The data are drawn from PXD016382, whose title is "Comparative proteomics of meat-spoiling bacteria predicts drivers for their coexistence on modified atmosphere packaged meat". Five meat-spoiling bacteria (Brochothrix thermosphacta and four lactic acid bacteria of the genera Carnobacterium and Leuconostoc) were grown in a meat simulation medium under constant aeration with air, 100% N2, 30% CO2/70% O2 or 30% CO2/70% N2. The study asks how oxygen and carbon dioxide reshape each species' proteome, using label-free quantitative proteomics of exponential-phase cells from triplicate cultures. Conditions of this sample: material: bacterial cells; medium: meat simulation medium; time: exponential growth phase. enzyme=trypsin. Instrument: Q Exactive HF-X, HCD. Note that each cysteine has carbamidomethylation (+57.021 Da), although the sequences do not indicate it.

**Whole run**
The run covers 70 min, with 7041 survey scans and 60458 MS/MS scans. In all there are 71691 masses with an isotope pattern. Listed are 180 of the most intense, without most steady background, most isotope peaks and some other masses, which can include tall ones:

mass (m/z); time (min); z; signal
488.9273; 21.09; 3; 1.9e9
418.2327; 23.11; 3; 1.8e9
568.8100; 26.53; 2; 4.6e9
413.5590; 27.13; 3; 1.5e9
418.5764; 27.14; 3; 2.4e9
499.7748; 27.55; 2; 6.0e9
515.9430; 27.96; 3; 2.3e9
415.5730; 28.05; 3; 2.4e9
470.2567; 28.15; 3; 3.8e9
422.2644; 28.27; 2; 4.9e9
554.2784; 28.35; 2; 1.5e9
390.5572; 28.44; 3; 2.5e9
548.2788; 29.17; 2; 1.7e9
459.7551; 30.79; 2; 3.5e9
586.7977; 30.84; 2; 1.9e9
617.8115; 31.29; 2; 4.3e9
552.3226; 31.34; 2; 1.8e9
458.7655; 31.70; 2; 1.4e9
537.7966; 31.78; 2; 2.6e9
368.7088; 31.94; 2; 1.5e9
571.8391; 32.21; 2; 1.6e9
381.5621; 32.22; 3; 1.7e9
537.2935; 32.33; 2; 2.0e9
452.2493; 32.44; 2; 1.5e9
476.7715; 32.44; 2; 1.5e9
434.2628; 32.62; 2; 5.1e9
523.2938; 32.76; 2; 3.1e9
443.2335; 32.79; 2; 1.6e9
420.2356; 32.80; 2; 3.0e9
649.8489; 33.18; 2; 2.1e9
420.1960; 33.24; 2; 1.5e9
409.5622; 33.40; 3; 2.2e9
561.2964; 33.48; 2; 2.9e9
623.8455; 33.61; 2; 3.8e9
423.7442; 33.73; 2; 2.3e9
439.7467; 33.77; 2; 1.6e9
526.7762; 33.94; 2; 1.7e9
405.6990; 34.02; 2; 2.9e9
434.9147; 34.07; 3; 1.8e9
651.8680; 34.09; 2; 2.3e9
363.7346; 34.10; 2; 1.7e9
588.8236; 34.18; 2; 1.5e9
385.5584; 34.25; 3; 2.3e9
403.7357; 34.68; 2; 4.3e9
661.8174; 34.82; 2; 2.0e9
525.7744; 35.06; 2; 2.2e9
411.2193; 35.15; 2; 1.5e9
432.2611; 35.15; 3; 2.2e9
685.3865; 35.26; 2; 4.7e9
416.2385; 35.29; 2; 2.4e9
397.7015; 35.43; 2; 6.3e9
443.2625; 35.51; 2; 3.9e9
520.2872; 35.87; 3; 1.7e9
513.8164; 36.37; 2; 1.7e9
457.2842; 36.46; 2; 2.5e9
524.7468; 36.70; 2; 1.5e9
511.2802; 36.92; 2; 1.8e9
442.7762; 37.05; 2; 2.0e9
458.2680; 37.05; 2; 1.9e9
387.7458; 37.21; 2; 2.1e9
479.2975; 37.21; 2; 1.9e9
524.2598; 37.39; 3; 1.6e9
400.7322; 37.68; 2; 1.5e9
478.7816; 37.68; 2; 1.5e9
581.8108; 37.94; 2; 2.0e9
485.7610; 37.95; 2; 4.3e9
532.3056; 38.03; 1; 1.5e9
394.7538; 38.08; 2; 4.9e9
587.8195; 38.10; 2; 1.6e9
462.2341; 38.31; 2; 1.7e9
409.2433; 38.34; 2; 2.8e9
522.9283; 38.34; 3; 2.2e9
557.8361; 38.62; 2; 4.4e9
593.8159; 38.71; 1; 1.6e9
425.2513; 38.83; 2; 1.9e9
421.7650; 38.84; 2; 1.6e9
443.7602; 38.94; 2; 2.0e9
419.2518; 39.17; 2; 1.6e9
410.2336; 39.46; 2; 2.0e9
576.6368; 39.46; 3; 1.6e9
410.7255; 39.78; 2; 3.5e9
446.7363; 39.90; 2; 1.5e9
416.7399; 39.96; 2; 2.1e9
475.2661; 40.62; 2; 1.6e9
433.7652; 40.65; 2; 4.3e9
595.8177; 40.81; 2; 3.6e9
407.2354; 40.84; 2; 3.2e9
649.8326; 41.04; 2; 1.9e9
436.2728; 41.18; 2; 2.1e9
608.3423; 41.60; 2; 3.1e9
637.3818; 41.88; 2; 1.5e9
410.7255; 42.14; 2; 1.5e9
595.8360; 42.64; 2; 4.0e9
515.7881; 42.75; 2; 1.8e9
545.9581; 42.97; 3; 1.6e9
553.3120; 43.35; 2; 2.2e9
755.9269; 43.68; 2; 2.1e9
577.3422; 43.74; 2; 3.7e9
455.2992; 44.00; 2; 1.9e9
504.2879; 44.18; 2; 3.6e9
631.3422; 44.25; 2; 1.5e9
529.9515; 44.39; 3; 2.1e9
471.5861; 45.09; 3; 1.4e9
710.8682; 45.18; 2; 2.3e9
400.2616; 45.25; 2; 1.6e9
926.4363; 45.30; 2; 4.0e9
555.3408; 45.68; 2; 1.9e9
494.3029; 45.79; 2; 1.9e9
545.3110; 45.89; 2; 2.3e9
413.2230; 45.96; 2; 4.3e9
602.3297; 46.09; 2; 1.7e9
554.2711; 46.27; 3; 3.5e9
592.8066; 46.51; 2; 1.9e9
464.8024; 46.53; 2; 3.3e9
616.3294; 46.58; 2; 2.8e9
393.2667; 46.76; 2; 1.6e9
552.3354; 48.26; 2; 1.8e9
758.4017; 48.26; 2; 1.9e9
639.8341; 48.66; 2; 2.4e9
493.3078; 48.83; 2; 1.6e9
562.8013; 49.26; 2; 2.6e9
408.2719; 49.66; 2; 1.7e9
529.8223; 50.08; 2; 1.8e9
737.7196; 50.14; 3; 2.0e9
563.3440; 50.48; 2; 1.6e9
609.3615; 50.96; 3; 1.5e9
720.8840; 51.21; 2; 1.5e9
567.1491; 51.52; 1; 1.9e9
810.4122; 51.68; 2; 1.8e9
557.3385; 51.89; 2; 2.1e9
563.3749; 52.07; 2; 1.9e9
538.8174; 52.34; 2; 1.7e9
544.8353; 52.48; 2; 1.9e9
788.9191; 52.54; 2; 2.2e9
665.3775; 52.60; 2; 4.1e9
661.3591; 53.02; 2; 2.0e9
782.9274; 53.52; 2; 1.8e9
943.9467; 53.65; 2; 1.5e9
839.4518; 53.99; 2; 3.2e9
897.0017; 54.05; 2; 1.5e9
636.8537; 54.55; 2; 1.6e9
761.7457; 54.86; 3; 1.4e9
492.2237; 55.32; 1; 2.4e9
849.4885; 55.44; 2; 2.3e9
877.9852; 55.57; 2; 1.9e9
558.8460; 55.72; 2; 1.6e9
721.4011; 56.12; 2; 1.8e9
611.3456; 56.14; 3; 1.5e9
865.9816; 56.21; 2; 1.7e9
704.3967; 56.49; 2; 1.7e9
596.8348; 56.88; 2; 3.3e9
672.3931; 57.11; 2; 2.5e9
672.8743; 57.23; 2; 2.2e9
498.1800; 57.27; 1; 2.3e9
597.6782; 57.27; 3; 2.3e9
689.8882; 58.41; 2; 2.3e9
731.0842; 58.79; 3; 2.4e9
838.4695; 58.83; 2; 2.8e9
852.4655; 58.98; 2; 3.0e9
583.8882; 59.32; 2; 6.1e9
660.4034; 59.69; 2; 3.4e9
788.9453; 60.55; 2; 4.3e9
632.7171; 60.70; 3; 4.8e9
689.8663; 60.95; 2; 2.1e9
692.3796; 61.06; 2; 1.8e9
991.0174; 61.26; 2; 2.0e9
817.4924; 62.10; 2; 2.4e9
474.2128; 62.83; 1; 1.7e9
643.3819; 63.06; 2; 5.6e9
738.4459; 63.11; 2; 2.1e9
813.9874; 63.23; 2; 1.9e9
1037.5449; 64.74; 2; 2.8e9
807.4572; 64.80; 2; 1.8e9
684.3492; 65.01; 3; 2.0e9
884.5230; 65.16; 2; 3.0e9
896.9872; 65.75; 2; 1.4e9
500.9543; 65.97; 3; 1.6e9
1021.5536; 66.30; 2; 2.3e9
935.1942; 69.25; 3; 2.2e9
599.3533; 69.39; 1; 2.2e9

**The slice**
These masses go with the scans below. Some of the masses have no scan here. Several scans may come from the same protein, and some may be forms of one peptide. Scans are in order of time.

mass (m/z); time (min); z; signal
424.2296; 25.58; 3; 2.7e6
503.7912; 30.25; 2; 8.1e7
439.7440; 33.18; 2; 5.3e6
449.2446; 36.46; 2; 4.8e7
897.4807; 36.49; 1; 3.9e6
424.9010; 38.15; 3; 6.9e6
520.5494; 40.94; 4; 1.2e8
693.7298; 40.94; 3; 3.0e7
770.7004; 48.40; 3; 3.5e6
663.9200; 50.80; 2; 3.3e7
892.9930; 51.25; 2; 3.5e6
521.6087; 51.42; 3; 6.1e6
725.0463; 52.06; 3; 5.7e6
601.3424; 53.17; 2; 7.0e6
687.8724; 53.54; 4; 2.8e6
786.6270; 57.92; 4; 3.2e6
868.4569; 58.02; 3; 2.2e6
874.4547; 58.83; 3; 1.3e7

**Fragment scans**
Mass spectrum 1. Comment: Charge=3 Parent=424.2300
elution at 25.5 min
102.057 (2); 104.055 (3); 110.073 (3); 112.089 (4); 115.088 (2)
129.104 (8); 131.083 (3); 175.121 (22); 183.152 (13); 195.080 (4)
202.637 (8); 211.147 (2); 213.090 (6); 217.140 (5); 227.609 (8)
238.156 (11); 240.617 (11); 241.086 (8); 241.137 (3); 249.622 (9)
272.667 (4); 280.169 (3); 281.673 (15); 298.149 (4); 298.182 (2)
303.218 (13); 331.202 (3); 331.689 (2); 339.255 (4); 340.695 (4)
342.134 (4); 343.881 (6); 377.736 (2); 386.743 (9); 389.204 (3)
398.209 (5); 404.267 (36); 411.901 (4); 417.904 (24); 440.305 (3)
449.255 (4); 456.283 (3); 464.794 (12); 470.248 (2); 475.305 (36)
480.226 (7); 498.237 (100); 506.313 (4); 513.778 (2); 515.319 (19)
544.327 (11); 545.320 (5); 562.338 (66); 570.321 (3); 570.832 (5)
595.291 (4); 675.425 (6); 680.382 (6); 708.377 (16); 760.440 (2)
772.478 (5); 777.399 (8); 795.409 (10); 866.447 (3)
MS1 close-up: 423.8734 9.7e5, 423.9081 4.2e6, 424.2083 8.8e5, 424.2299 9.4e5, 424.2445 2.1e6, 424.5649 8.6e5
Candidates, best first:
1. MIEHLNTEKR [strong, 90%]
Fragment annotation:
102.057 (2) immonium E; 104.055 (3) immonium M; 110.073 (3) immonium H; 112.089 (4) immonium R-NH3; 115.088 (2) ?
129.104 (8) ?; 131.083 (3) ?; 175.121 (22) y1; 183.152 (13) ?; 195.080 (4) ?
202.637 (8) ?; 211.147 (2) ?; 213.090 (6) ?; 217.140 (5) a2; 227.609 (8) ?
238.156 (11) ?; 240.617 (11) ?; 241.086 (8) ?; 241.137 (3) ?; 249.622 (9) ?
272.667 (4) ?; 280.169 (3) ?; 281.673 (15) ?; 298.149 (4) ?; 298.182 (2) ?
303.218 (13) y2; 331.202 (3) ?; 331.689 (2) ?; 339.255 (4) ?; 340.695 (4) ?
342.134 (4) ?; 343.881 (6) ?; 377.736 (2) ?; 386.743 (9) ?; 389.204 (3) ?
398.209 (5) ?; 404.267 (36) ?; 411.901 (4) ?; 417.904 (24) ?; 440.305 (3) ?
449.255 (4) y7^2; 456.283 (3) ?; 464.794 (12) ?; 470.248 (2) ?; 475.305 (36) ?
480.226 (7) ?; 498.237 (100) ?; 506.313 (4) ?; 513.778 (2) y8^2; 515.319 (19) ?
544.327 (11) ?; 545.320 (5) ?; 562.338 (66) ?; 570.321 (3) y9^2; 570.832 (5) ?
595.291 (4) ?; 675.425 (6) ?; 680.382 (6) ?; 708.377 (16) ?; 760.440 (2) y6
772.478 (5) ?; 777.399 (8) ?; 795.409 (10) ?; 866.447 (3) ?

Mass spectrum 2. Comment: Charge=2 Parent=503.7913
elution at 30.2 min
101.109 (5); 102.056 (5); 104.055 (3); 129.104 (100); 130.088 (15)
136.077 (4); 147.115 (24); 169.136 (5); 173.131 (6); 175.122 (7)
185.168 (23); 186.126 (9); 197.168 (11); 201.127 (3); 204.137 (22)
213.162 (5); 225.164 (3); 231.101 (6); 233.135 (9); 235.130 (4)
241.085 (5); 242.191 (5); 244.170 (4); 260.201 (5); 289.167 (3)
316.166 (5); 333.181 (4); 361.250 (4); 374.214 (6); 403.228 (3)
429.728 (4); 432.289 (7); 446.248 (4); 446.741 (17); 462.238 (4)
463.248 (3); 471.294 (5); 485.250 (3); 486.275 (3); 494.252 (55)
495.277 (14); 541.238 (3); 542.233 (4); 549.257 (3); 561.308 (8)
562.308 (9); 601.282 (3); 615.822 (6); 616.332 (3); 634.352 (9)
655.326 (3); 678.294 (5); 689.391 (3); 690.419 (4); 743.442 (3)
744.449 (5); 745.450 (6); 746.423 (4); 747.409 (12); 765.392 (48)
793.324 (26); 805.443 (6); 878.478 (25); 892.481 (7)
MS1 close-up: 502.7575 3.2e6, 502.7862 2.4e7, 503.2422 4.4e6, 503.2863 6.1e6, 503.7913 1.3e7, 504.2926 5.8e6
Candidates, best first:
1. KIMSDATLK [very strong, 99%]
Fragment annotation:
101.109 (5) a1; 102.056 (5) ?; 104.055 (3) immonium M; 129.104 (100) y1-H2O; 130.088 (15) y1-NH3
136.077 (4) ?; 147.115 (24) y1; 169.136 (5) ?; 173.131 (6) ?; 175.122 (7) ?
185.168 (23) ?; 186.126 (9) ?; 197.168 (11) ?; 201.127 (3) ?; 204.137 (22) ?
213.162 (5) ?; 225.164 (3) b2-NH3; 231.101 (6) ?; 233.135 (9) ?; 235.130 (4) ?
241.085 (5) ?; 242.191 (5) b2; 244.170 (4) ?; 260.201 (5) y2; 289.167 (3) ?
316.166 (5) ?; 333.181 (4) ?; 361.250 (4) y3; 374.214 (6) ?; 403.228 (3) ?
429.728 (4) ?; 432.289 (7) y4; 446.248 (4) ?; 446.741 (17) ?; 462.238 (4) ?
463.248 (3) ?; 471.294 (5) ?; 485.250 (3) ?; 486.275 (3) ?; 494.252 (55) ?
495.277 (14) precursor-NH3^2; 541.238 (3) ?; 542.233 (4) ?; 549.257 (3) ?; 561.308 (8) ?
562.308 (9) ?; 601.282 (3) ?; 615.822 (6) ?; 616.332 (3) ?; 634.352 (9) y6
655.326 (3) ?; 678.294 (5) ?; 689.391 (3) ?; 690.419 (4) ?; 743.442 (3) ?
744.449 (5) ?; 745.450 (6) ?; 746.423 (4) ?; 747.409 (12) ?; 765.392 (48) y7
793.324 (26) ?; 805.443 (6) ?; 878.478 (25) y8; 892.481 (7) ?

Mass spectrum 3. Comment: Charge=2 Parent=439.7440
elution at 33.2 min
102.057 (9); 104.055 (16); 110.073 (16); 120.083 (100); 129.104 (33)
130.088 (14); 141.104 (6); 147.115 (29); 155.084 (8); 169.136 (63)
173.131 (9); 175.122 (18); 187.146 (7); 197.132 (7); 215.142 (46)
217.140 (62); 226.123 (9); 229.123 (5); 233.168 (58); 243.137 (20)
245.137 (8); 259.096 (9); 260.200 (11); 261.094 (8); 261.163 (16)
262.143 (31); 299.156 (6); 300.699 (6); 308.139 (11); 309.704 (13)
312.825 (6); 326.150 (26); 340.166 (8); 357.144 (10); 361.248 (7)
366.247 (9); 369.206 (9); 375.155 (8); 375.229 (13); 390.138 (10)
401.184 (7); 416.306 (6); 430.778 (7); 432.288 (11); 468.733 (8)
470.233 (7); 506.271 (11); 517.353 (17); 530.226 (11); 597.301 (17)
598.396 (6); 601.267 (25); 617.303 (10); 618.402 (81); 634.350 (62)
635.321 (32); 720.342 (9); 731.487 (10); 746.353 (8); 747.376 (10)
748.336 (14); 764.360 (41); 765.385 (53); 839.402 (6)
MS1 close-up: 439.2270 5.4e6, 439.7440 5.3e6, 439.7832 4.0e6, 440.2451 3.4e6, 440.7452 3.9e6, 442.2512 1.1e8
Relative to scan 2, this peptide measures about 128.09 Da lighter. Recurring here: scan 2's y1, y2, y3, y4, y6 and y7.
Candidates, best first:
1. IMSDATLK [very strong, 99%]
Fragment annotation:
102.057 (9) ?; 104.055 (16) immonium M; 110.073 (16) ?; 120.083 (100) ?; 129.104 (33) y1-H2O
130.088 (14) y1-NH3; 141.104 (6) ?; 147.115 (29) y1; 155.084 (8) ?; 169.136 (63) ?
173.131 (9) ?; 175.122 (18) ?; 187.146 (7) ?; 197.132 (7) ?; 215.142 (46) ?
217.140 (62) a2; 226.123 (9) ?; 229.123 (5) ?; 233.168 (58) ?; 243.137 (20) ?
245.137 (8) b2; 259.096 (9) ?; 260.200 (11) y2; 261.094 (8) ?; 261.163 (16) ?
262.143 (31) ?; 299.156 (6) ?; 300.699 (6) ?; 308.139 (11) ?; 309.704 (13) ?
312.825 (6) ?; 326.150 (26) ?; 340.166 (8) ?; 357.144 (10) ?; 361.248 (7) y3
366.247 (9) ?; 369.206 (9) ?; 375.155 (8) int. SDAT; 375.229 (13) ?; 390.138 (10) ?
401.184 (7) ?; 416.306 (6) ?; 430.778 (7) ?; 432.288 (11) y4; 468.733 (8) ?
470.233 (7) ?; 506.271 (11) ?; 517.353 (17) ?; 530.226 (11) ?; 597.301 (17) ?
598.396 (6) ?; 601.267 (25) b6-H2O; 617.303 (10) ?; 618.402 (81) ?; 634.350 (62) y6
635.321 (32) ?; 720.342 (9) ?; 731.487 (10) ?; 746.353 (8) ?; 747.376 (10) y7-H2O
748.336 (14) ?; 764.360 (41) ?; 765.385 (53) y7; 839.402 (6) ?

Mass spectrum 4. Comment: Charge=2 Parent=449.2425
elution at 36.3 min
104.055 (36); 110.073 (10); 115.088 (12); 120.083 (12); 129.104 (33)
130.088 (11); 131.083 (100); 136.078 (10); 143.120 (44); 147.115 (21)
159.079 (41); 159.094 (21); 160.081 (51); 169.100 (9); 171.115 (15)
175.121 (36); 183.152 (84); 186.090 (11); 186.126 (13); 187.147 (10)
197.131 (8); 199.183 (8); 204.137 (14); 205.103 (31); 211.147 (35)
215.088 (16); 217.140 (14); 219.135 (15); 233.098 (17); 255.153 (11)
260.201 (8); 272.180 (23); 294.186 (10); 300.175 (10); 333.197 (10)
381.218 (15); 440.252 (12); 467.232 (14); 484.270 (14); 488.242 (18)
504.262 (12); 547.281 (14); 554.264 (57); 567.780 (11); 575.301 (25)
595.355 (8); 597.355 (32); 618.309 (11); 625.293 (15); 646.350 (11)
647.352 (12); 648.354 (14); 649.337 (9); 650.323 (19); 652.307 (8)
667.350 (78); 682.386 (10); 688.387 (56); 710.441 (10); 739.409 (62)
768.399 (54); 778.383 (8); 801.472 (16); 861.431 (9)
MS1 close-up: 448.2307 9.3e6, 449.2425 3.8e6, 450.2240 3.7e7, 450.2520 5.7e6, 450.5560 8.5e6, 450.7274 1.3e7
Candidates, best first:
1. SAGSTLSFK [very strong, 99%]
Fragment annotation:
104.055 (36) ?; 110.073 (10) ?; 115.088 (12) ?; 120.083 (12) immonium F; 129.104 (33) y1-H2O
130.088 (11) y1-NH3; 131.083 (100) a2; 136.078 (10) ?; 143.120 (44) ?; 147.115 (21) y1
159.079 (41) b2; 159.094 (21) ?; 160.081 (51) ?; 169.100 (9) ?; 171.115 (15) ?
175.121 (36) ?; 183.152 (84) ?; 186.090 (11) ?; 186.126 (13) ?; 187.147 (10) ?
197.131 (8) ?; 199.183 (8) ?; 204.137 (14) ?; 205.103 (31) ?; 211.147 (35) ?
215.088 (16) ?; 217.140 (14) ?; 219.135 (15) ?; 233.098 (17) ?; 255.153 (11) ?
260.201 (8) ?; 272.180 (23) ?; 294.186 (10) y2; 300.175 (10) ?; 333.197 (10) ?
381.218 (15) y3; 440.252 (12) ?; 467.232 (14) ?; 484.270 (14) ?; 488.242 (18) ?
504.262 (12) ?; 547.281 (14) ?; 554.264 (57) ?; 567.780 (11) ?; 575.301 (25) ?
595.355 (8) y5; 597.355 (32) ?; 618.309 (11) ?; 625.293 (15) ?; 646.350 (11) ?
647.352 (12) ?; 648.354 (14) ?; 649.337 (9) ?; 650.323 (19) ?; 652.307 (8) ?
667.350 (78) ?; 682.386 (10) y6; 688.387 (56) ?; 710.441 (10) ?; 739.409 (62) y7
768.399 (54) ?; 778.383 (8) ?; 801.472 (16) ?; 861.431 (9) ?

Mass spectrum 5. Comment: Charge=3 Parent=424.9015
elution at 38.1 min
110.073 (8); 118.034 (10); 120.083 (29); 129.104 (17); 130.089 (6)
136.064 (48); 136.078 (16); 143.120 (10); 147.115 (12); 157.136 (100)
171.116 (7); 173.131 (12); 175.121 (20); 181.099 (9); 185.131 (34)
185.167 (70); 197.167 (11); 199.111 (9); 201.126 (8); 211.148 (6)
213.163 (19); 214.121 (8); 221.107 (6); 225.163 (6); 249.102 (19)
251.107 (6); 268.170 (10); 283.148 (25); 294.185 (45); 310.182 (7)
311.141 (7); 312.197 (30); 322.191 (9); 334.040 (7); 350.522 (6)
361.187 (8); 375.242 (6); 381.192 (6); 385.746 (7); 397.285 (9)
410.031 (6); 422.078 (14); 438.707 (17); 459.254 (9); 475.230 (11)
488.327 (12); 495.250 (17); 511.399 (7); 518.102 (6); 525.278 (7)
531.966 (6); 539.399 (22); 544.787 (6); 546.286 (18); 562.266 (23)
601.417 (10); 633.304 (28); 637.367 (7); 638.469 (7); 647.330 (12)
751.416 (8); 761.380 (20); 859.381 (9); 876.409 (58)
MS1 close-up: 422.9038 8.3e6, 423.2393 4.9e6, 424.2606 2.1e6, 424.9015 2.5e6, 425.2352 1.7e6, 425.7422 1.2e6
Candidates, best first:
1. AIVIDNTSHFR [very strong, 99%]
Fragment annotation:
110.073 (8) immonium H; 118.034 (10) ?; 120.083 (29) immonium F; 129.104 (17) ?; 130.089 (6) ?
136.064 (48) ?; 136.078 (16) ?; 143.120 (10) ?; 147.115 (12) ?; 157.136 (100) a2
171.116 (7) ?; 173.131 (12) ?; 175.121 (20) y1; 181.099 (9) ?; 185.131 (34) b2
185.167 (70) ?; 197.167 (11) ?; 199.111 (9) ?; 201.126 (8) ?; 211.148 (6) ?
213.163 (19) ?; 214.121 (8) ?; 221.107 (6) ?; 225.163 (6) ?; 249.102 (19) ?
251.107 (6) ?; 268.170 (10) ?; 283.148 (25) ?; 294.185 (45) ?; 310.182 (7) ?
311.141 (7) ?; 312.197 (30) ?; 322.191 (9) y2; 334.040 (7) ?; 350.522 (6) ?
361.187 (8) ?; 375.242 (6) ?; 381.192 (6) y6^2; 385.746 (7) ?; 397.285 (9) b4
410.031 (6) ?; 422.078 (14) ?; 438.707 (17) y7^2; 459.254 (9) y3; 475.230 (11) ?
488.327 (12) ?; 495.250 (17) y8^2; 511.399 (7) ?; 518.102 (6) ?; 525.278 (7) ?
531.966 (6) ?; 539.399 (22) ?; 544.787 (6) y9^2; 546.286 (18) y4; 562.266 (23) ?
601.417 (10) ?; 633.304 (28) ?; 637.367 (7) ?; 638.469 (7) ?; 647.330 (12) y5
751.416 (8) ?; 761.380 (20) y6; 859.381 (9) y7-NH3; 876.409 (58) y7

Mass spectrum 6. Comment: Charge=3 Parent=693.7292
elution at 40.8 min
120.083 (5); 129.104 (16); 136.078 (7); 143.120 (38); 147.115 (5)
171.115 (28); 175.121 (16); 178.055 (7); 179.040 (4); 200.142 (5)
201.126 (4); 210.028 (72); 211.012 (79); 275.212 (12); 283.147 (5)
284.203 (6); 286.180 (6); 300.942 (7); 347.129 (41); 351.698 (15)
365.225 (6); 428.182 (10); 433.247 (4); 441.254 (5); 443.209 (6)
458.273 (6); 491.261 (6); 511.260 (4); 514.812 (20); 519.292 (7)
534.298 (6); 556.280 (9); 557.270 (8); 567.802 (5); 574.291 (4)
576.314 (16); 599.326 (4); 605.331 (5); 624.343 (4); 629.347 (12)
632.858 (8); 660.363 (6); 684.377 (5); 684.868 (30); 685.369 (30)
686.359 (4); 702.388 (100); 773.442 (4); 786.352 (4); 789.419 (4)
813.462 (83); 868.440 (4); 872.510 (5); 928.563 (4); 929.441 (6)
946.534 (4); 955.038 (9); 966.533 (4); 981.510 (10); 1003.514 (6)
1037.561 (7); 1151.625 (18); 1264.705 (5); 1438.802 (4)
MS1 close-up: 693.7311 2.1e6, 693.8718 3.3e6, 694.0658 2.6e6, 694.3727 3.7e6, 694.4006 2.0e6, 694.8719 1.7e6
Candidates, best first:
1. AVLDNKPVEANILPASGDKK [very strong, 99%]
Fragment annotation:
120.083 (5) ?; 129.104 (16) y1-H2O; 136.078 (7) ?; 143.120 (38) a2; 147.115 (5) y1
171.115 (28) b2; 175.121 (16) ?; 178.055 (7) ?; 179.040 (4) ?; 200.142 (5) ?
201.126 (4) ?; 210.028 (72) ?; 211.012 (79) ?; 275.212 (12) y2; 283.147 (5) ?
284.203 (6) b3; 286.180 (6) ?; 300.942 (7) ?; 347.129 (41) ?; 351.698 (15) y7^2
365.225 (6) ?; 428.182 (10) int. PASGD; 433.247 (4) ?; 441.254 (5) ?; 443.209 (6) ?
458.273 (6) ?; 491.261 (6) ?; 511.260 (4) int. PVEAN; 514.812 (20) ?; 519.292 (7) b10^2
534.298 (6) y5; 556.280 (9) int. PASGDK; 557.270 (8) ?; 567.802 (5) b11-NH3^2; 574.291 (4) ?
576.314 (16) b11^2; 599.326 (4) ?; 605.331 (5) y6; 624.343 (4) b6-NH3; 629.347 (12) ?
632.858 (8) b12^2; 660.363 (6) ?; 684.377 (5) y7-H2O; 684.868 (30) ?; 685.369 (30) y7-NH3
686.359 (4) ?; 702.388 (100) y7; 773.442 (4) b15^2; 786.352 (4) ?; 789.419 (4) ?
813.462 (83) ?; 868.440 (4) ?; 872.510 (5) ?; 928.563 (4) y9; 929.441 (6) ?
946.534 (4) y18-NH3^2; 955.038 (9) y18^2; 966.533 (4) b9; 981.510 (10) ?; 1003.514 (6) ?
1037.561 (7) ?; 1151.625 (18) b11; 1264.705 (5) b12; 1438.802 (4) y14

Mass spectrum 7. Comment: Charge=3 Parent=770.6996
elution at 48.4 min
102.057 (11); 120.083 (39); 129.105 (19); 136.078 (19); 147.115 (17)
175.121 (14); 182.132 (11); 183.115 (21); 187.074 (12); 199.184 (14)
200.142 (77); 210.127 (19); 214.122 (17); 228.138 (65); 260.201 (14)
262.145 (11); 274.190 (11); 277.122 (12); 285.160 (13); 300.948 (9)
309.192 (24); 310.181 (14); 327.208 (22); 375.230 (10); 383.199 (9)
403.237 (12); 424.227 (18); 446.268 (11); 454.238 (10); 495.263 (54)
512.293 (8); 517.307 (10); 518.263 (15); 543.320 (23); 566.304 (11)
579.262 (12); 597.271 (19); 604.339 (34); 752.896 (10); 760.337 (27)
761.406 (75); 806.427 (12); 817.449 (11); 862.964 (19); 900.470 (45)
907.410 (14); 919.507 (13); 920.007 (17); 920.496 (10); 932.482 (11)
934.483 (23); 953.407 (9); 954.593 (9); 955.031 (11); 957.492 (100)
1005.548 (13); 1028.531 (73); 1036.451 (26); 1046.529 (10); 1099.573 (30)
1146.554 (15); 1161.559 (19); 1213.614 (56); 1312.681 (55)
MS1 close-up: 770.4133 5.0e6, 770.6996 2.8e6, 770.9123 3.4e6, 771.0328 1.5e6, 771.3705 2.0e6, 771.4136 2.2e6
Candidates, best first:
1. GHSESVYFEIDNDNVSAADIK [very strong, 99%]
Fragment annotation:
102.057 (11) immonium E; 120.083 (39) immonium F; 129.105 (19) y1-H2O; 136.078 (19) immonium Y; 147.115 (17) y1
175.121 (14) ?; 182.132 (11) ?; 183.115 (21) ?; 187.074 (12) ?; 199.184 (14) ?
200.142 (77) ?; 210.127 (19) ?; 214.122 (17) ?; 228.138 (65) ?; 260.201 (14) y2
262.145 (11) ?; 274.190 (11) ?; 277.122 (12) ?; 285.160 (13) ?; 300.948 (9) ?
309.192 (24) ?; 310.181 (14) ?; 327.208 (22) ?; 375.230 (10) y3; 383.199 (9) ?
403.237 (12) ?; 424.227 (18) ?; 446.268 (11) y4; 454.238 (10) ?; 495.263 (54) ?
512.293 (8) ?; 517.307 (10) y5; 518.263 (15) ?; 543.320 (23) ?; 566.304 (11) ?
579.262 (12) b6-H2O; 597.271 (19) b6; 604.339 (34) y6; 752.896 (10) ?; 760.337 (27) b7
761.406 (75) ?; 806.427 (12) ?; 817.449 (11) y8; 862.964 (19) ?; 900.470 (45) ?
907.410 (14) b8; 919.507 (13) ?; 920.007 (17) ?; 920.496 (10) ?; 932.482 (11) y9
934.483 (23) ?; 953.407 (9) ?; 954.593 (9) ?; 955.031 (11) ?; 957.492 (100) ?
1005.548 (13) ?; 1028.531 (73) ?; 1036.451 (26) b9; 1046.529 (10) y10; 1099.573 (30) ?
1146.554 (15) ?; 1161.559 (19) y11; 1213.614 (56) ?; 1312.681 (55) ?
Likely also present: QVVNAAGPWVDEVR/2 at m/z 770.41, with 175.121 y1; 228.138 b2; 274.190 y2; 327.208 b3; 403.237 y3; 512.293 b5; 518.263 y4; 900.470 y7; 957.492 y8; 1028.531 y9; 1099.573 y10; 1213.614 y11; 1312.681 y12

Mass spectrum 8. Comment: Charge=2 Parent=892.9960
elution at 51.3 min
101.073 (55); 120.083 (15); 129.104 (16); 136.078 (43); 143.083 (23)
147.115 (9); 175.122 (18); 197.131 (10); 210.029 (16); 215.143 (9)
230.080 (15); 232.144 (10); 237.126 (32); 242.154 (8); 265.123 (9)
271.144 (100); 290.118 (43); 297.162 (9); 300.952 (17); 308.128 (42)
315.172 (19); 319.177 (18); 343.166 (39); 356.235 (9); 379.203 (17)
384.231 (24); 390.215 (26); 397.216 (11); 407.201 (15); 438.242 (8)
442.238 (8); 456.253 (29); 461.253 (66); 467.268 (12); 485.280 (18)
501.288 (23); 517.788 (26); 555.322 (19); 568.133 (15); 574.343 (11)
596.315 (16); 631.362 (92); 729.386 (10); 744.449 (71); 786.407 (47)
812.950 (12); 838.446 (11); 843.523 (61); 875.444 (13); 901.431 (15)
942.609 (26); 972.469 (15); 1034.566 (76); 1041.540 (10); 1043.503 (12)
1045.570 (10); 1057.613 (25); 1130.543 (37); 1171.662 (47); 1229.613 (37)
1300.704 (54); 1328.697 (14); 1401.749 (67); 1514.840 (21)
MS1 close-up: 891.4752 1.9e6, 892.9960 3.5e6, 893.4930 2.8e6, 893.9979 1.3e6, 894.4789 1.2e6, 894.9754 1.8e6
Candidates, best first:
1. AAQLTENDVVIGIAASGR [very strong, 99%]
Fragment annotation:
101.073 (55) immonium Q; 120.083 (15) ?; 129.104 (16) ?; 136.078 (43) ?; 143.083 (23) b2
147.115 (9) ?; 175.122 (18) y1; 197.131 (10) int. LT-H2O; 210.029 (16) ?; 215.143 (9) int. LT
230.080 (15) int. ND; 232.144 (10) y2; 237.126 (32) ?; 242.154 (8) int. QL; 265.123 (9) ?
271.144 (100) b3; 290.118 (43) ?; 297.162 (9) ?; 300.952 (17) ?; 308.128 (42) ?
315.172 (19) ?; 319.177 (18) y3; 343.166 (39) ?; 356.235 (9) a4; 379.203 (17) ?
384.231 (24) b4; 390.215 (26) y4; 397.216 (11) ?; 407.201 (15) ?; 438.242 (8) ?
442.238 (8) ?; 456.253 (29) ?; 461.253 (66) y5; 467.268 (12) b5-H2O; 485.280 (18) b5
501.288 (23) ?; 517.788 (26) ?; 555.322 (19) ?; 568.133 (15) ?; 574.343 (11) y6
596.315 (16) b6-H2O; 631.362 (92) y7; 729.386 (10) ?; 744.449 (71) y8; 786.407 (47) ?
812.950 (12) y16-H2O^2; 838.446 (11) ?; 843.523 (61) y9; 875.444 (13) ?; 901.431 (15) ?
942.609 (26) ?; 972.469 (15) ?; 1034.566 (76) ?; 1041.540 (10) b10; 1043.503 (12) ?
1045.570 (10) ?; 1057.613 (25) y11; 1130.543 (37) ?; 1171.662 (47) y12; 1229.613 (37) ?
1300.704 (54) y13; 1328.697 (14) ?; 1401.749 (67) y14; 1514.840 (21) y15

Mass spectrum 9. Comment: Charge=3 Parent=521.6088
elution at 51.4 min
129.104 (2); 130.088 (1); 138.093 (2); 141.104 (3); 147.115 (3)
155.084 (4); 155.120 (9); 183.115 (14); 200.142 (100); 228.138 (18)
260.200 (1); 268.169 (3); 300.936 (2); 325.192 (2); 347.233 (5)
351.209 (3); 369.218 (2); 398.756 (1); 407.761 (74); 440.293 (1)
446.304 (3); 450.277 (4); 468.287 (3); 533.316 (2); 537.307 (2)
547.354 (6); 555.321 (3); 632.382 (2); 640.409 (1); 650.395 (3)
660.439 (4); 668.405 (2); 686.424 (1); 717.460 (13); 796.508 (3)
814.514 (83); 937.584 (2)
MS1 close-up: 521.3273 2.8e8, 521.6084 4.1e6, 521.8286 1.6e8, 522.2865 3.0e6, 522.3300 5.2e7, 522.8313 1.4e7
Candidates, best first:
1. GFHM[Oxidation]WVVSDNLLK selected as M+1 [very weak, 25%]
2. other [moderate, 75%]
Fragment annotation:
129.104 (2) ?; 130.088 (1) y1-NH3; 138.093 (2) ?; 141.104 (3) ?; 147.115 (3) y1
155.084 (4) ?; 155.120 (9) ?; 183.115 (14) ?; 200.142 (100) ?; 228.138 (18) ?
260.200 (1) y2; 268.169 (3) ?; 300.936 (2) ?; 325.192 (2) ?; 347.233 (5) ?
351.209 (3) ?; 369.218 (2) ?; 398.756 (1) ?; 407.761 (74) ?; 440.293 (1) ?
446.304 (3) ?; 450.277 (4) ?; 468.287 (3) ?; 533.316 (2) ?; 537.307 (2) y9^2
547.354 (6) ?; 555.321 (3) ?; 632.382 (2) ?; 640.409 (1) ?; 650.395 (3) ?
660.439 (4) ?; 668.405 (2) ?; 686.424 (1) ?; 717.460 (13) ?; 796.508 (3) ?
814.514 (83) ?; 937.584 (2) ?

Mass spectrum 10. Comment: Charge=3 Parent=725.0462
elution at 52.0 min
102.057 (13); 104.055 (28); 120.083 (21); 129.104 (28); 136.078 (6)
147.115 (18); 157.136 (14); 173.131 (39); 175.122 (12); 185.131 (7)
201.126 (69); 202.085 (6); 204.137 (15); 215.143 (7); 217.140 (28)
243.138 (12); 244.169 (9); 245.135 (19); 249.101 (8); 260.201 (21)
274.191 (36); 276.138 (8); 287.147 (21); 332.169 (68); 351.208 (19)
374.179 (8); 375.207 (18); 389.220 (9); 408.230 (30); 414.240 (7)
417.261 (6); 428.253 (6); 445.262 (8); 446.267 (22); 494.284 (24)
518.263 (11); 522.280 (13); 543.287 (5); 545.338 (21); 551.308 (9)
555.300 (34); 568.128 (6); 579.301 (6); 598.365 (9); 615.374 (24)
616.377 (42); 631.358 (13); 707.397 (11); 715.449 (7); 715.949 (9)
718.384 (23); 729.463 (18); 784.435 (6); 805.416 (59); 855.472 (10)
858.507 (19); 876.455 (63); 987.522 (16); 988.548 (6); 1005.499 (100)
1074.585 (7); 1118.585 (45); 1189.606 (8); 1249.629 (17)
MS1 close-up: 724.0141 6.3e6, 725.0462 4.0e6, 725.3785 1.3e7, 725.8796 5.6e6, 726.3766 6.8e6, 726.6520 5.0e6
Candidates, best first:
1. AIKDAVEGAEDSEELAVADLK [very strong, 99%]
Fragment annotation:
102.057 (13) immonium E; 104.055 (28) ?; 120.083 (21) ?; 129.104 (28) y1-H2O; 136.078 (6) ?
147.115 (18) y1; 157.136 (14) a2; 173.131 (39) ?; 175.122 (12) ?; 185.131 (7) b2
201.126 (69) ?; 202.085 (6) ?; 204.137 (15) ?; 215.143 (7) ?; 217.140 (28) ?
243.138 (12) ?; 244.169 (9) ?; 245.135 (19) ?; 249.101 (8) ?; 260.201 (21) y2
274.191 (36) ?; 276.138 (8) ?; 287.147 (21) ?; 332.169 (68) ?; 351.208 (19) ?
374.179 (8) ?; 375.207 (18) ?; 389.220 (9) ?; 408.230 (30) ?; 414.240 (7) int. KDAV
417.261 (6) ?; 428.253 (6) b4; 445.262 (8) ?; 446.267 (22) y4; 494.284 (24) y9^2
518.263 (11) ?; 522.280 (13) ?; 543.287 (5) ?; 545.338 (21) y5; 551.308 (9) ?
555.300 (34) ?; 568.128 (6) ?; 579.301 (6) ?; 598.365 (9) b6; 615.374 (24) ?
616.377 (42) y6; 631.358 (13) ?; 707.397 (11) ?; 715.449 (7) ?; 715.949 (9) ?
718.384 (23) ?; 729.463 (18) y7; 784.435 (6) b8; 805.416 (59) ?; 855.472 (10) b9
858.507 (19) y8; 876.455 (63) ?; 987.522 (16) ?; 988.548 (6) ?; 1005.499 (100) b20-NH3^2
1074.585 (7) y10; 1118.585 (45) ?; 1189.606 (8) y11; 1249.629 (17) ?
Likely also present: SLMIEASSIEDVR/2 at m/z 725.38, with 175.122 y1; 201.126 b2; 274.191 y2; 332.169 b3; 389.220 y3; 518.263 y4; 718.384 y6; 805.416 y7; 876.455 y8; 1118.585 y10; 1249.629 y11

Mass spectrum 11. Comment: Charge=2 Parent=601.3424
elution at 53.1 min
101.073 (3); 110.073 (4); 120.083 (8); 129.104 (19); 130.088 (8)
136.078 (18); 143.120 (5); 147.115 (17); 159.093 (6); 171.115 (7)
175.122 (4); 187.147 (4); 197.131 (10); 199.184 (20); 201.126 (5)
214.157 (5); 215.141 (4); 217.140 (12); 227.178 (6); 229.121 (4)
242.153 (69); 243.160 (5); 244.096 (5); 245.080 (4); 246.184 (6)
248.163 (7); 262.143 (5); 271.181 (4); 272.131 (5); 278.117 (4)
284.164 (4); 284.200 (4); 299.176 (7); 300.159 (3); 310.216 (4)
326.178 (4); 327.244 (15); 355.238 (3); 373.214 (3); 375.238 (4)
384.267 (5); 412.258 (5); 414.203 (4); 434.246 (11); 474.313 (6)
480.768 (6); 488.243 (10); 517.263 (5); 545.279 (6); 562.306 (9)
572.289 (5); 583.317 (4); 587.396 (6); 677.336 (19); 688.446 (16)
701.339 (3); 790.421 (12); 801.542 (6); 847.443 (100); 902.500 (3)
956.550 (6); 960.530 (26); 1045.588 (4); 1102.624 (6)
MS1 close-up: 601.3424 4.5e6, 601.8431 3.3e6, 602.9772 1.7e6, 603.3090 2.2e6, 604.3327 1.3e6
Candidates, best first:
1. AGLIGIDQWTK [very strong, 99%]
Fragment annotation:
101.073 (3) a2; 110.073 (4) ?; 120.083 (8) ?; 129.104 (19) y1-H2O; 130.088 (8) y1-NH3
136.078 (18) ?; 143.120 (5) int. GL-CO; 147.115 (17) y1; 159.093 (6) immonium W; 171.115 (7) int. GL
175.122 (4) ?; 187.147 (4) ?; 197.131 (10) ?; 199.184 (20) int. LI-CO; 201.126 (5) int. ID-CO
214.157 (5) a3; 215.141 (4) ?; 217.140 (12) ?; 227.178 (6) int. LI; 229.121 (4) int. ID
242.153 (69) b3; 243.160 (5) ?; 244.096 (5) int. DQ; 245.080 (4) ?; 246.184 (6) ?
248.163 (7) y2; 262.143 (5) ?; 271.181 (4) ?; 272.131 (5) ?; 278.117 (4) ?
284.164 (4) ?; 284.200 (4) int. GLI; 299.176 (7) ?; 300.159 (3) ?; 310.216 (4) ?
326.178 (4) ?; 327.244 (15) a4; 355.238 (3) b4; 373.214 (3) ?; 375.238 (4) ?
384.267 (5) a5; 412.258 (5) b5; 414.203 (4) int. GIDQ; 434.246 (11) y3; 474.313 (6) ?
480.768 (6) y8^2; 488.243 (10) ?; 517.263 (5) ?; 545.279 (6) y4-NH3; 562.306 (9) y4
572.289 (5) ?; 583.317 (4) ?; 587.396 (6) ?; 677.336 (19) y5; 688.446 (16) ?
701.339 (3) ?; 790.421 (12) y6; 801.542 (6) ?; 847.443 (100) y7; 902.500 (3) ?
956.550 (6) ?; 960.530 (26) y8; 1045.588 (4) ?; 1102.624 (6) ?

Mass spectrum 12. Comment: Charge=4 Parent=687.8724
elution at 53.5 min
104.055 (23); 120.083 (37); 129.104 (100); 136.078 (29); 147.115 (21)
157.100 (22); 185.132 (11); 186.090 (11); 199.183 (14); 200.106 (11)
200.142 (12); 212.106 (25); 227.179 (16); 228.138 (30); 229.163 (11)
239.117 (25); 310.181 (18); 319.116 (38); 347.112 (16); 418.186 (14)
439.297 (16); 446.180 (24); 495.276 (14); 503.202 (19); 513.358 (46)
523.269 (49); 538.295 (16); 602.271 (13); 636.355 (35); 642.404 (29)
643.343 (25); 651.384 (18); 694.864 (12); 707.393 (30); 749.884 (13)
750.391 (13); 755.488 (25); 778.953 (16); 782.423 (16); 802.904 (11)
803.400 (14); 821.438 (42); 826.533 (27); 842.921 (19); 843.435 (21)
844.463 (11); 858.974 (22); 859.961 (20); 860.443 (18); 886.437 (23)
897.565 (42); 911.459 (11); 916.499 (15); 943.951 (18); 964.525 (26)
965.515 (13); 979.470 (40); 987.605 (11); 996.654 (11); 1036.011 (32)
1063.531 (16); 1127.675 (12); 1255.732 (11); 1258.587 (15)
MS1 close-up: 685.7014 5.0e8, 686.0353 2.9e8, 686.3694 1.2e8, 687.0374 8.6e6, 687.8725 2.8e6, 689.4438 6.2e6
Candidates, best first:
1. THNGIIANPNCSTIQMVAALEPIRK [very strong, 99%]
Fragment annotation:
104.055 (23) immonium M; 120.083 (37) ?; 129.104 (100) y1-H2O; 136.078 (29) ?; 147.115 (21) y1
157.100 (22) ?; 185.132 (11) ?; 186.090 (11) ?; 199.183 (14) ?; 200.106 (11) ?
200.142 (12) y3-NH3^2; 212.106 (25) ?; 227.179 (16) ?; 228.138 (30) ?; 229.163 (11) ?
239.117 (25) b2; 310.181 (18) ?; 319.116 (38) ?; 347.112 (16) ?; 418.186 (14) ?
439.297 (16) ?; 446.180 (24) ?; 495.276 (14) a5; 503.202 (19) ?; 513.358 (46) y4
523.269 (49) b5; 538.295 (16) ?; 602.271 (13) ?; 636.355 (35) b6; 642.404 (29) y5
643.343 (25) ?; 651.384 (18) ?; 694.864 (12) ?; 707.393 (30) b7; 749.884 (13) ?
750.391 (13) ?; 755.488 (25) y6; 778.953 (16) y14^2; 782.423 (16) ?; 802.904 (11) ?
803.400 (14) ?; 821.438 (42) b8; 826.533 (27) y7; 842.921 (19) ?; 843.435 (21) ?
844.463 (11) ?; 858.974 (22) y15^2; 859.961 (20) ?; 860.443 (18) ?; 886.437 (23) ?
897.565 (42) y8; 911.459 (11) ?; 916.499 (15) ?; 943.951 (18) ?; 964.525 (26) y17^2
965.515 (13) ?; 979.470 (40) ?; 987.605 (11) ?; 996.654 (11) ?; 1036.011 (32) ?
1063.531 (16) ?; 1127.675 (12) y10; 1255.732 (11) y11; 1258.587 (15) ?

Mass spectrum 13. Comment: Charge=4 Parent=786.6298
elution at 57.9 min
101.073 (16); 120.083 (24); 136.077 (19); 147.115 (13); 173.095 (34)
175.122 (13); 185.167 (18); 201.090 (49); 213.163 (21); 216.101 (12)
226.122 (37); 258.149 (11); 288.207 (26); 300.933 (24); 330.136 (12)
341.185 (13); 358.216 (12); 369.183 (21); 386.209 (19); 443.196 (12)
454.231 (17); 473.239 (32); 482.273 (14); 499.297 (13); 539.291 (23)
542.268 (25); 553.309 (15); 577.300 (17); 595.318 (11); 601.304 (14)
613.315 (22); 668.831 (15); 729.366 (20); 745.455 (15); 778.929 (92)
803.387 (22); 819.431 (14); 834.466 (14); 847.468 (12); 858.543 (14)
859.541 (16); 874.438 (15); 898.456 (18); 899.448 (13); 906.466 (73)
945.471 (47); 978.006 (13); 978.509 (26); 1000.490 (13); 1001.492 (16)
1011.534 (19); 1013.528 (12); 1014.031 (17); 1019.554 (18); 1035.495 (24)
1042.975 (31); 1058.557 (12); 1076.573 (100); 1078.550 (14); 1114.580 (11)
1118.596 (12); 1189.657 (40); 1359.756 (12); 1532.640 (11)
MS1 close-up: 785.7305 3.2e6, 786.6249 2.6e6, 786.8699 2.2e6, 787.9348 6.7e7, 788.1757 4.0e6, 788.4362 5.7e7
Candidates, best first:
1. HYQIAFNAIPQIDVFGEDDYTYEEHK selected as M+1 [strong, 90%]
Fragment annotation:
101.073 (16) immonium Q; 120.083 (24) immonium F; 136.077 (19) immonium Y; 147.115 (13) y1; 173.095 (34) ?
175.122 (13) ?; 185.167 (18) ?; 201.090 (49) ?; 213.163 (21) ?; 216.101 (12) ?
226.122 (37) ?; 258.149 (11) ?; 288.207 (26) ?; 300.933 (24) ?; 330.136 (12) ?
341.185 (13) ?; 358.216 (12) ?; 369.183 (21) ?; 386.209 (19) ?; 443.196 (12) ?
454.231 (17) ?; 473.239 (32) b8^2; 482.273 (14) ?; 499.297 (13) ?; 539.291 (23) ?
542.268 (25) y4; 553.309 (15) ?; 577.300 (17) ?; 595.318 (11) ?; 601.304 (14) ?
613.315 (22) b5; 668.831 (15) ?; 729.366 (20) ?; 745.455 (15) ?; 778.929 (92) ?
803.387 (22) ?; 819.431 (14) ?; 834.466 (14) ?; 847.468 (12) ?; 858.543 (14) ?
859.541 (16) ?; 874.438 (15) b7; 898.456 (18) ?; 899.448 (13) ?; 906.466 (73) ?
945.471 (47) b8; 978.006 (13) ?; 978.509 (26) ?; 1000.490 (13) ?; 1001.492 (16) ?
1011.534 (19) ?; 1013.528 (12) ?; 1014.031 (17) ?; 1019.554 (18) ?; 1035.495 (24) ?
1042.975 (31) y17^2; 1058.557 (12) b9; 1076.573 (100) ?; 1078.550 (14) ?; 1114.580 (11) ?
1118.596 (12) ?; 1189.657 (40) ?; 1359.756 (12) ?; 1532.640 (11) y12

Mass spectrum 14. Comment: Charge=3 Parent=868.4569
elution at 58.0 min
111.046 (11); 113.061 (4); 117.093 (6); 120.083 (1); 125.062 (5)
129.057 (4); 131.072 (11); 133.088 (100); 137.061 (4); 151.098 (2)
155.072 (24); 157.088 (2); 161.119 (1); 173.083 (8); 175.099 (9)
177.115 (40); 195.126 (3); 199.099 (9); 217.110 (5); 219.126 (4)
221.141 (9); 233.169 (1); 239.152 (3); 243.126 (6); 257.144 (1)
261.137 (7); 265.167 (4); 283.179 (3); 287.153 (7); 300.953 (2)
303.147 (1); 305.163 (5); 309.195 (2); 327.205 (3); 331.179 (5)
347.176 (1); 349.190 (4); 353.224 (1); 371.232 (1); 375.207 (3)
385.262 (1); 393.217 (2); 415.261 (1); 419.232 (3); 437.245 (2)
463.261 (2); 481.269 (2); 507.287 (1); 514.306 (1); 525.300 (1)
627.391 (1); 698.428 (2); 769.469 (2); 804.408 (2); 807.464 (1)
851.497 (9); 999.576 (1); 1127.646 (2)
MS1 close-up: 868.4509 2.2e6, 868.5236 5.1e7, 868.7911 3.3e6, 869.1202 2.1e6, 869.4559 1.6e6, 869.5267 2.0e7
Candidates, best first:
1. THN[Ammonia-loss]GIIANPNCSTIQMVAALEPIR [very weak, 15%]
2. THNGIIAN[Ammonia-loss]PNCSTIQMVAALEPIR [very weak, 15%]
3. THNGIIANPN[Ammonia-loss]CSTIQMVAALEPIR [very weak, 5%]
4. other [moderate, 65%]
Fragment annotation for the leading candidate:
111.046 (11) ?; 113.061 (4) ?; 117.093 (6) ?; 120.083 (1) ?; 125.062 (5) ?
129.057 (4) ?; 131.072 (11) ?; 133.088 (100) ?; 137.061 (4) ?; 151.098 (2) ?
155.072 (24) ?; 157.088 (2) ?; 161.119 (1) ?; 173.083 (8) ?; 175.099 (9) ?
177.115 (40) ?; 195.126 (3) ?; 199.099 (9) ?; 217.110 (5) ?; 219.126 (4) ?
221.141 (9) ?; 233.169 (1) ?; 239.152 (3) ?; 243.126 (6) ?; 257.144 (1) ?
261.137 (7) ?; 265.167 (4) ?; 283.179 (3) ?; 287.153 (7) ?; 300.953 (2) ?
303.147 (1) ?; 305.163 (5) ?; 309.195 (2) ?; 327.205 (3) ?; 331.179 (5) ?
347.176 (1) ?; 349.190 (4) ?; 353.224 (1) ?; 371.232 (1) ?; 375.207 (3) ?
385.262 (1) y3; 393.217 (2) ?; 415.261 (1) ?; 419.232 (3) ?; 437.245 (2) ?
463.261 (2) ?; 481.269 (2) ?; 507.287 (1) ?; 514.306 (1) y4; 525.300 (1) ?
627.391 (1) y5; 698.428 (2) y6; 769.469 (2) y7; 804.408 (2) b8; 807.464 (1) ?
851.497 (9) ?; 999.576 (1) y9; 1127.646 (2) y10

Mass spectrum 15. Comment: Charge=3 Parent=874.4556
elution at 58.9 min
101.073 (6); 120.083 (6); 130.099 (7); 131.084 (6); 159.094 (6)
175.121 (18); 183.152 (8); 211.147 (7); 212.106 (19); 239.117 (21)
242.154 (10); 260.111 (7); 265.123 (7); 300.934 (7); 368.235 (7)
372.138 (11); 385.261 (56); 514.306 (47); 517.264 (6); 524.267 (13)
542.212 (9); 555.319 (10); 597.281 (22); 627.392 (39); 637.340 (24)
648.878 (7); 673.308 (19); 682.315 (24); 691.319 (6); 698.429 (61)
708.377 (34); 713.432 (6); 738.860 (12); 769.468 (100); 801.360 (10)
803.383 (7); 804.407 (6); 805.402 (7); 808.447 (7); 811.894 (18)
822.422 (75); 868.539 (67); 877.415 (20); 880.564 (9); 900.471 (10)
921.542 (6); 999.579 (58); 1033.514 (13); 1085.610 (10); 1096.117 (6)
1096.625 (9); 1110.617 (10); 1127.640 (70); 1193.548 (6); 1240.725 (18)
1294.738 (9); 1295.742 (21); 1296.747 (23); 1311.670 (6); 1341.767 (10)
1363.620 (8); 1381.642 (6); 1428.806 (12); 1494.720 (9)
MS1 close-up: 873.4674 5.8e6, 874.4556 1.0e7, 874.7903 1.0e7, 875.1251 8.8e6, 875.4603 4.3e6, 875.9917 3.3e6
Candidates, best first:
1. THN[Deamidated]GIIANPNCSTIQMVAALEPIR [strong, 95%]
Fragment annotation:
101.073 (6) immonium Q; 120.083 (6) ?; 130.099 (7) ?; 131.084 (6) ?; 159.094 (6) ?
175.121 (18) y1; 183.152 (8) int. PI-CO; 211.147 (7) int. PI; 212.106 (19) int. NP; 239.117 (21) b2
242.154 (10) int. IQ; 260.111 (7) int. QM; 265.123 (7) ?; 300.934 (7) ?; 368.235 (7) y3-NH3
372.138 (11) int. PNC; 385.261 (56) y3; 514.306 (47) y4; 517.264 (6) b10^2; 524.267 (13) ?
542.212 (9) ?; 555.319 (10) y10-H2O^2; 597.281 (22) b11^2; 627.392 (39) y5; 637.340 (24) b6
648.878 (7) ?; 673.308 (19) int. PNCSTI; 682.315 (24) b13-H2O^2; 691.319 (6) b13^2; 698.429 (61) y6
708.377 (34) b7; 713.432 (6) ?; 738.860 (12) b14-H2O^2; 769.468 (100) y7; 801.360 (10) ?
803.383 (7) b15-NH3^2; 804.407 (6) b8-H2O; 805.402 (7) b8-NH3; 808.447 (7) ?; 811.894 (18) b15^2
822.422 (75) b8; 868.539 (67) y8; 877.415 (20) b16^2; 880.564 (9) ?; 900.471 (10) y16^2
921.542 (6) ?; 999.579 (58) y9; 1033.514 (13) b10; 1085.610 (10) ?; 1096.117 (6) ?
1096.625 (9) ?; 1110.617 (10) y10-NH3; 1127.640 (70) y10; 1193.548 (6) b11; 1240.725 (18) y11
1294.738 (9) ?; 1295.742 (21) ?; 1296.747 (23) ?; 1311.670 (6) ?; 1341.767 (10) y12
1363.620 (8) b13-H2O; 1381.642 (6) b13; 1428.806 (12) y13; 1494.720 (9) b14

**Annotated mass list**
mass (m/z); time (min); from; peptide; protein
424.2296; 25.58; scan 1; MIEHLNTEKR; murQ
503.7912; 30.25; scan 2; KIMSDATLK; asd
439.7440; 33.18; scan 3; IMSDATLK; asd
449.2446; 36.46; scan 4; SAGSTLSFK; asd
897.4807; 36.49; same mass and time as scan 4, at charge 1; SAGSTLSFK; asd
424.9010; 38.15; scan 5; AIVIDNTSHFR; asd
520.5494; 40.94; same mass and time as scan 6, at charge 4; AVLDNKPVEANILPASGDKK; asd
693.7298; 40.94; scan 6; AVLDNKPVEANILPASGDKK; asd
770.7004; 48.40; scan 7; GHSESVYFEIDNDNVSAADIK; asd
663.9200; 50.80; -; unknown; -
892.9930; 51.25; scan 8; AAQLTENDVVIGIAASGR; murQ
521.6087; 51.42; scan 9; GFHM[Oxidation]WVVSDNLLK selected as M+1 (only a guess); asd, if the peptide is right
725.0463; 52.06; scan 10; AIKDAVEGAEDSEELAVADLK; murQ
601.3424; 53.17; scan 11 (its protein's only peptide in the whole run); AGLIGIDQWTK; lspA (rests on one peptide)
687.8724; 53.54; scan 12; THNGIIANPNCSTIQMVAALEPIRK; asd
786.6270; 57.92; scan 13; HYQIAFNAIPQIDVFGEDDYTYEEHK selected as M+1; asd
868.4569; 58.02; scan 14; THN[Ammonia-loss]GIIANPNCSTIQMVAALEPIR (only a guess); asd, if the peptide is right
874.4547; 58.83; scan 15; THN[Deamidated]GIIANPNCSTIQMVAALEPIR; asd

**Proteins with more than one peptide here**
- Scans 1, 8 and 10: 3 peptides of N-acetylmuramic acid 6-phosphate etherase (murQ, A0A1D2KD16). These scans cover residues 1-10 and 104-142 of its 297 residues.
- Scans 2, 3, 4, 5, 6, 7, 12, 13 and 15: 9 peptides of Aspartate-semialdehyde dehydrogenase (asd, A0A1D2LWF2). These scans cover residues 42-50, 91-101, 120-144, 176-221, 228-236 and 249-269 of its 346 residues. Scans 9 and 14 may belong here too.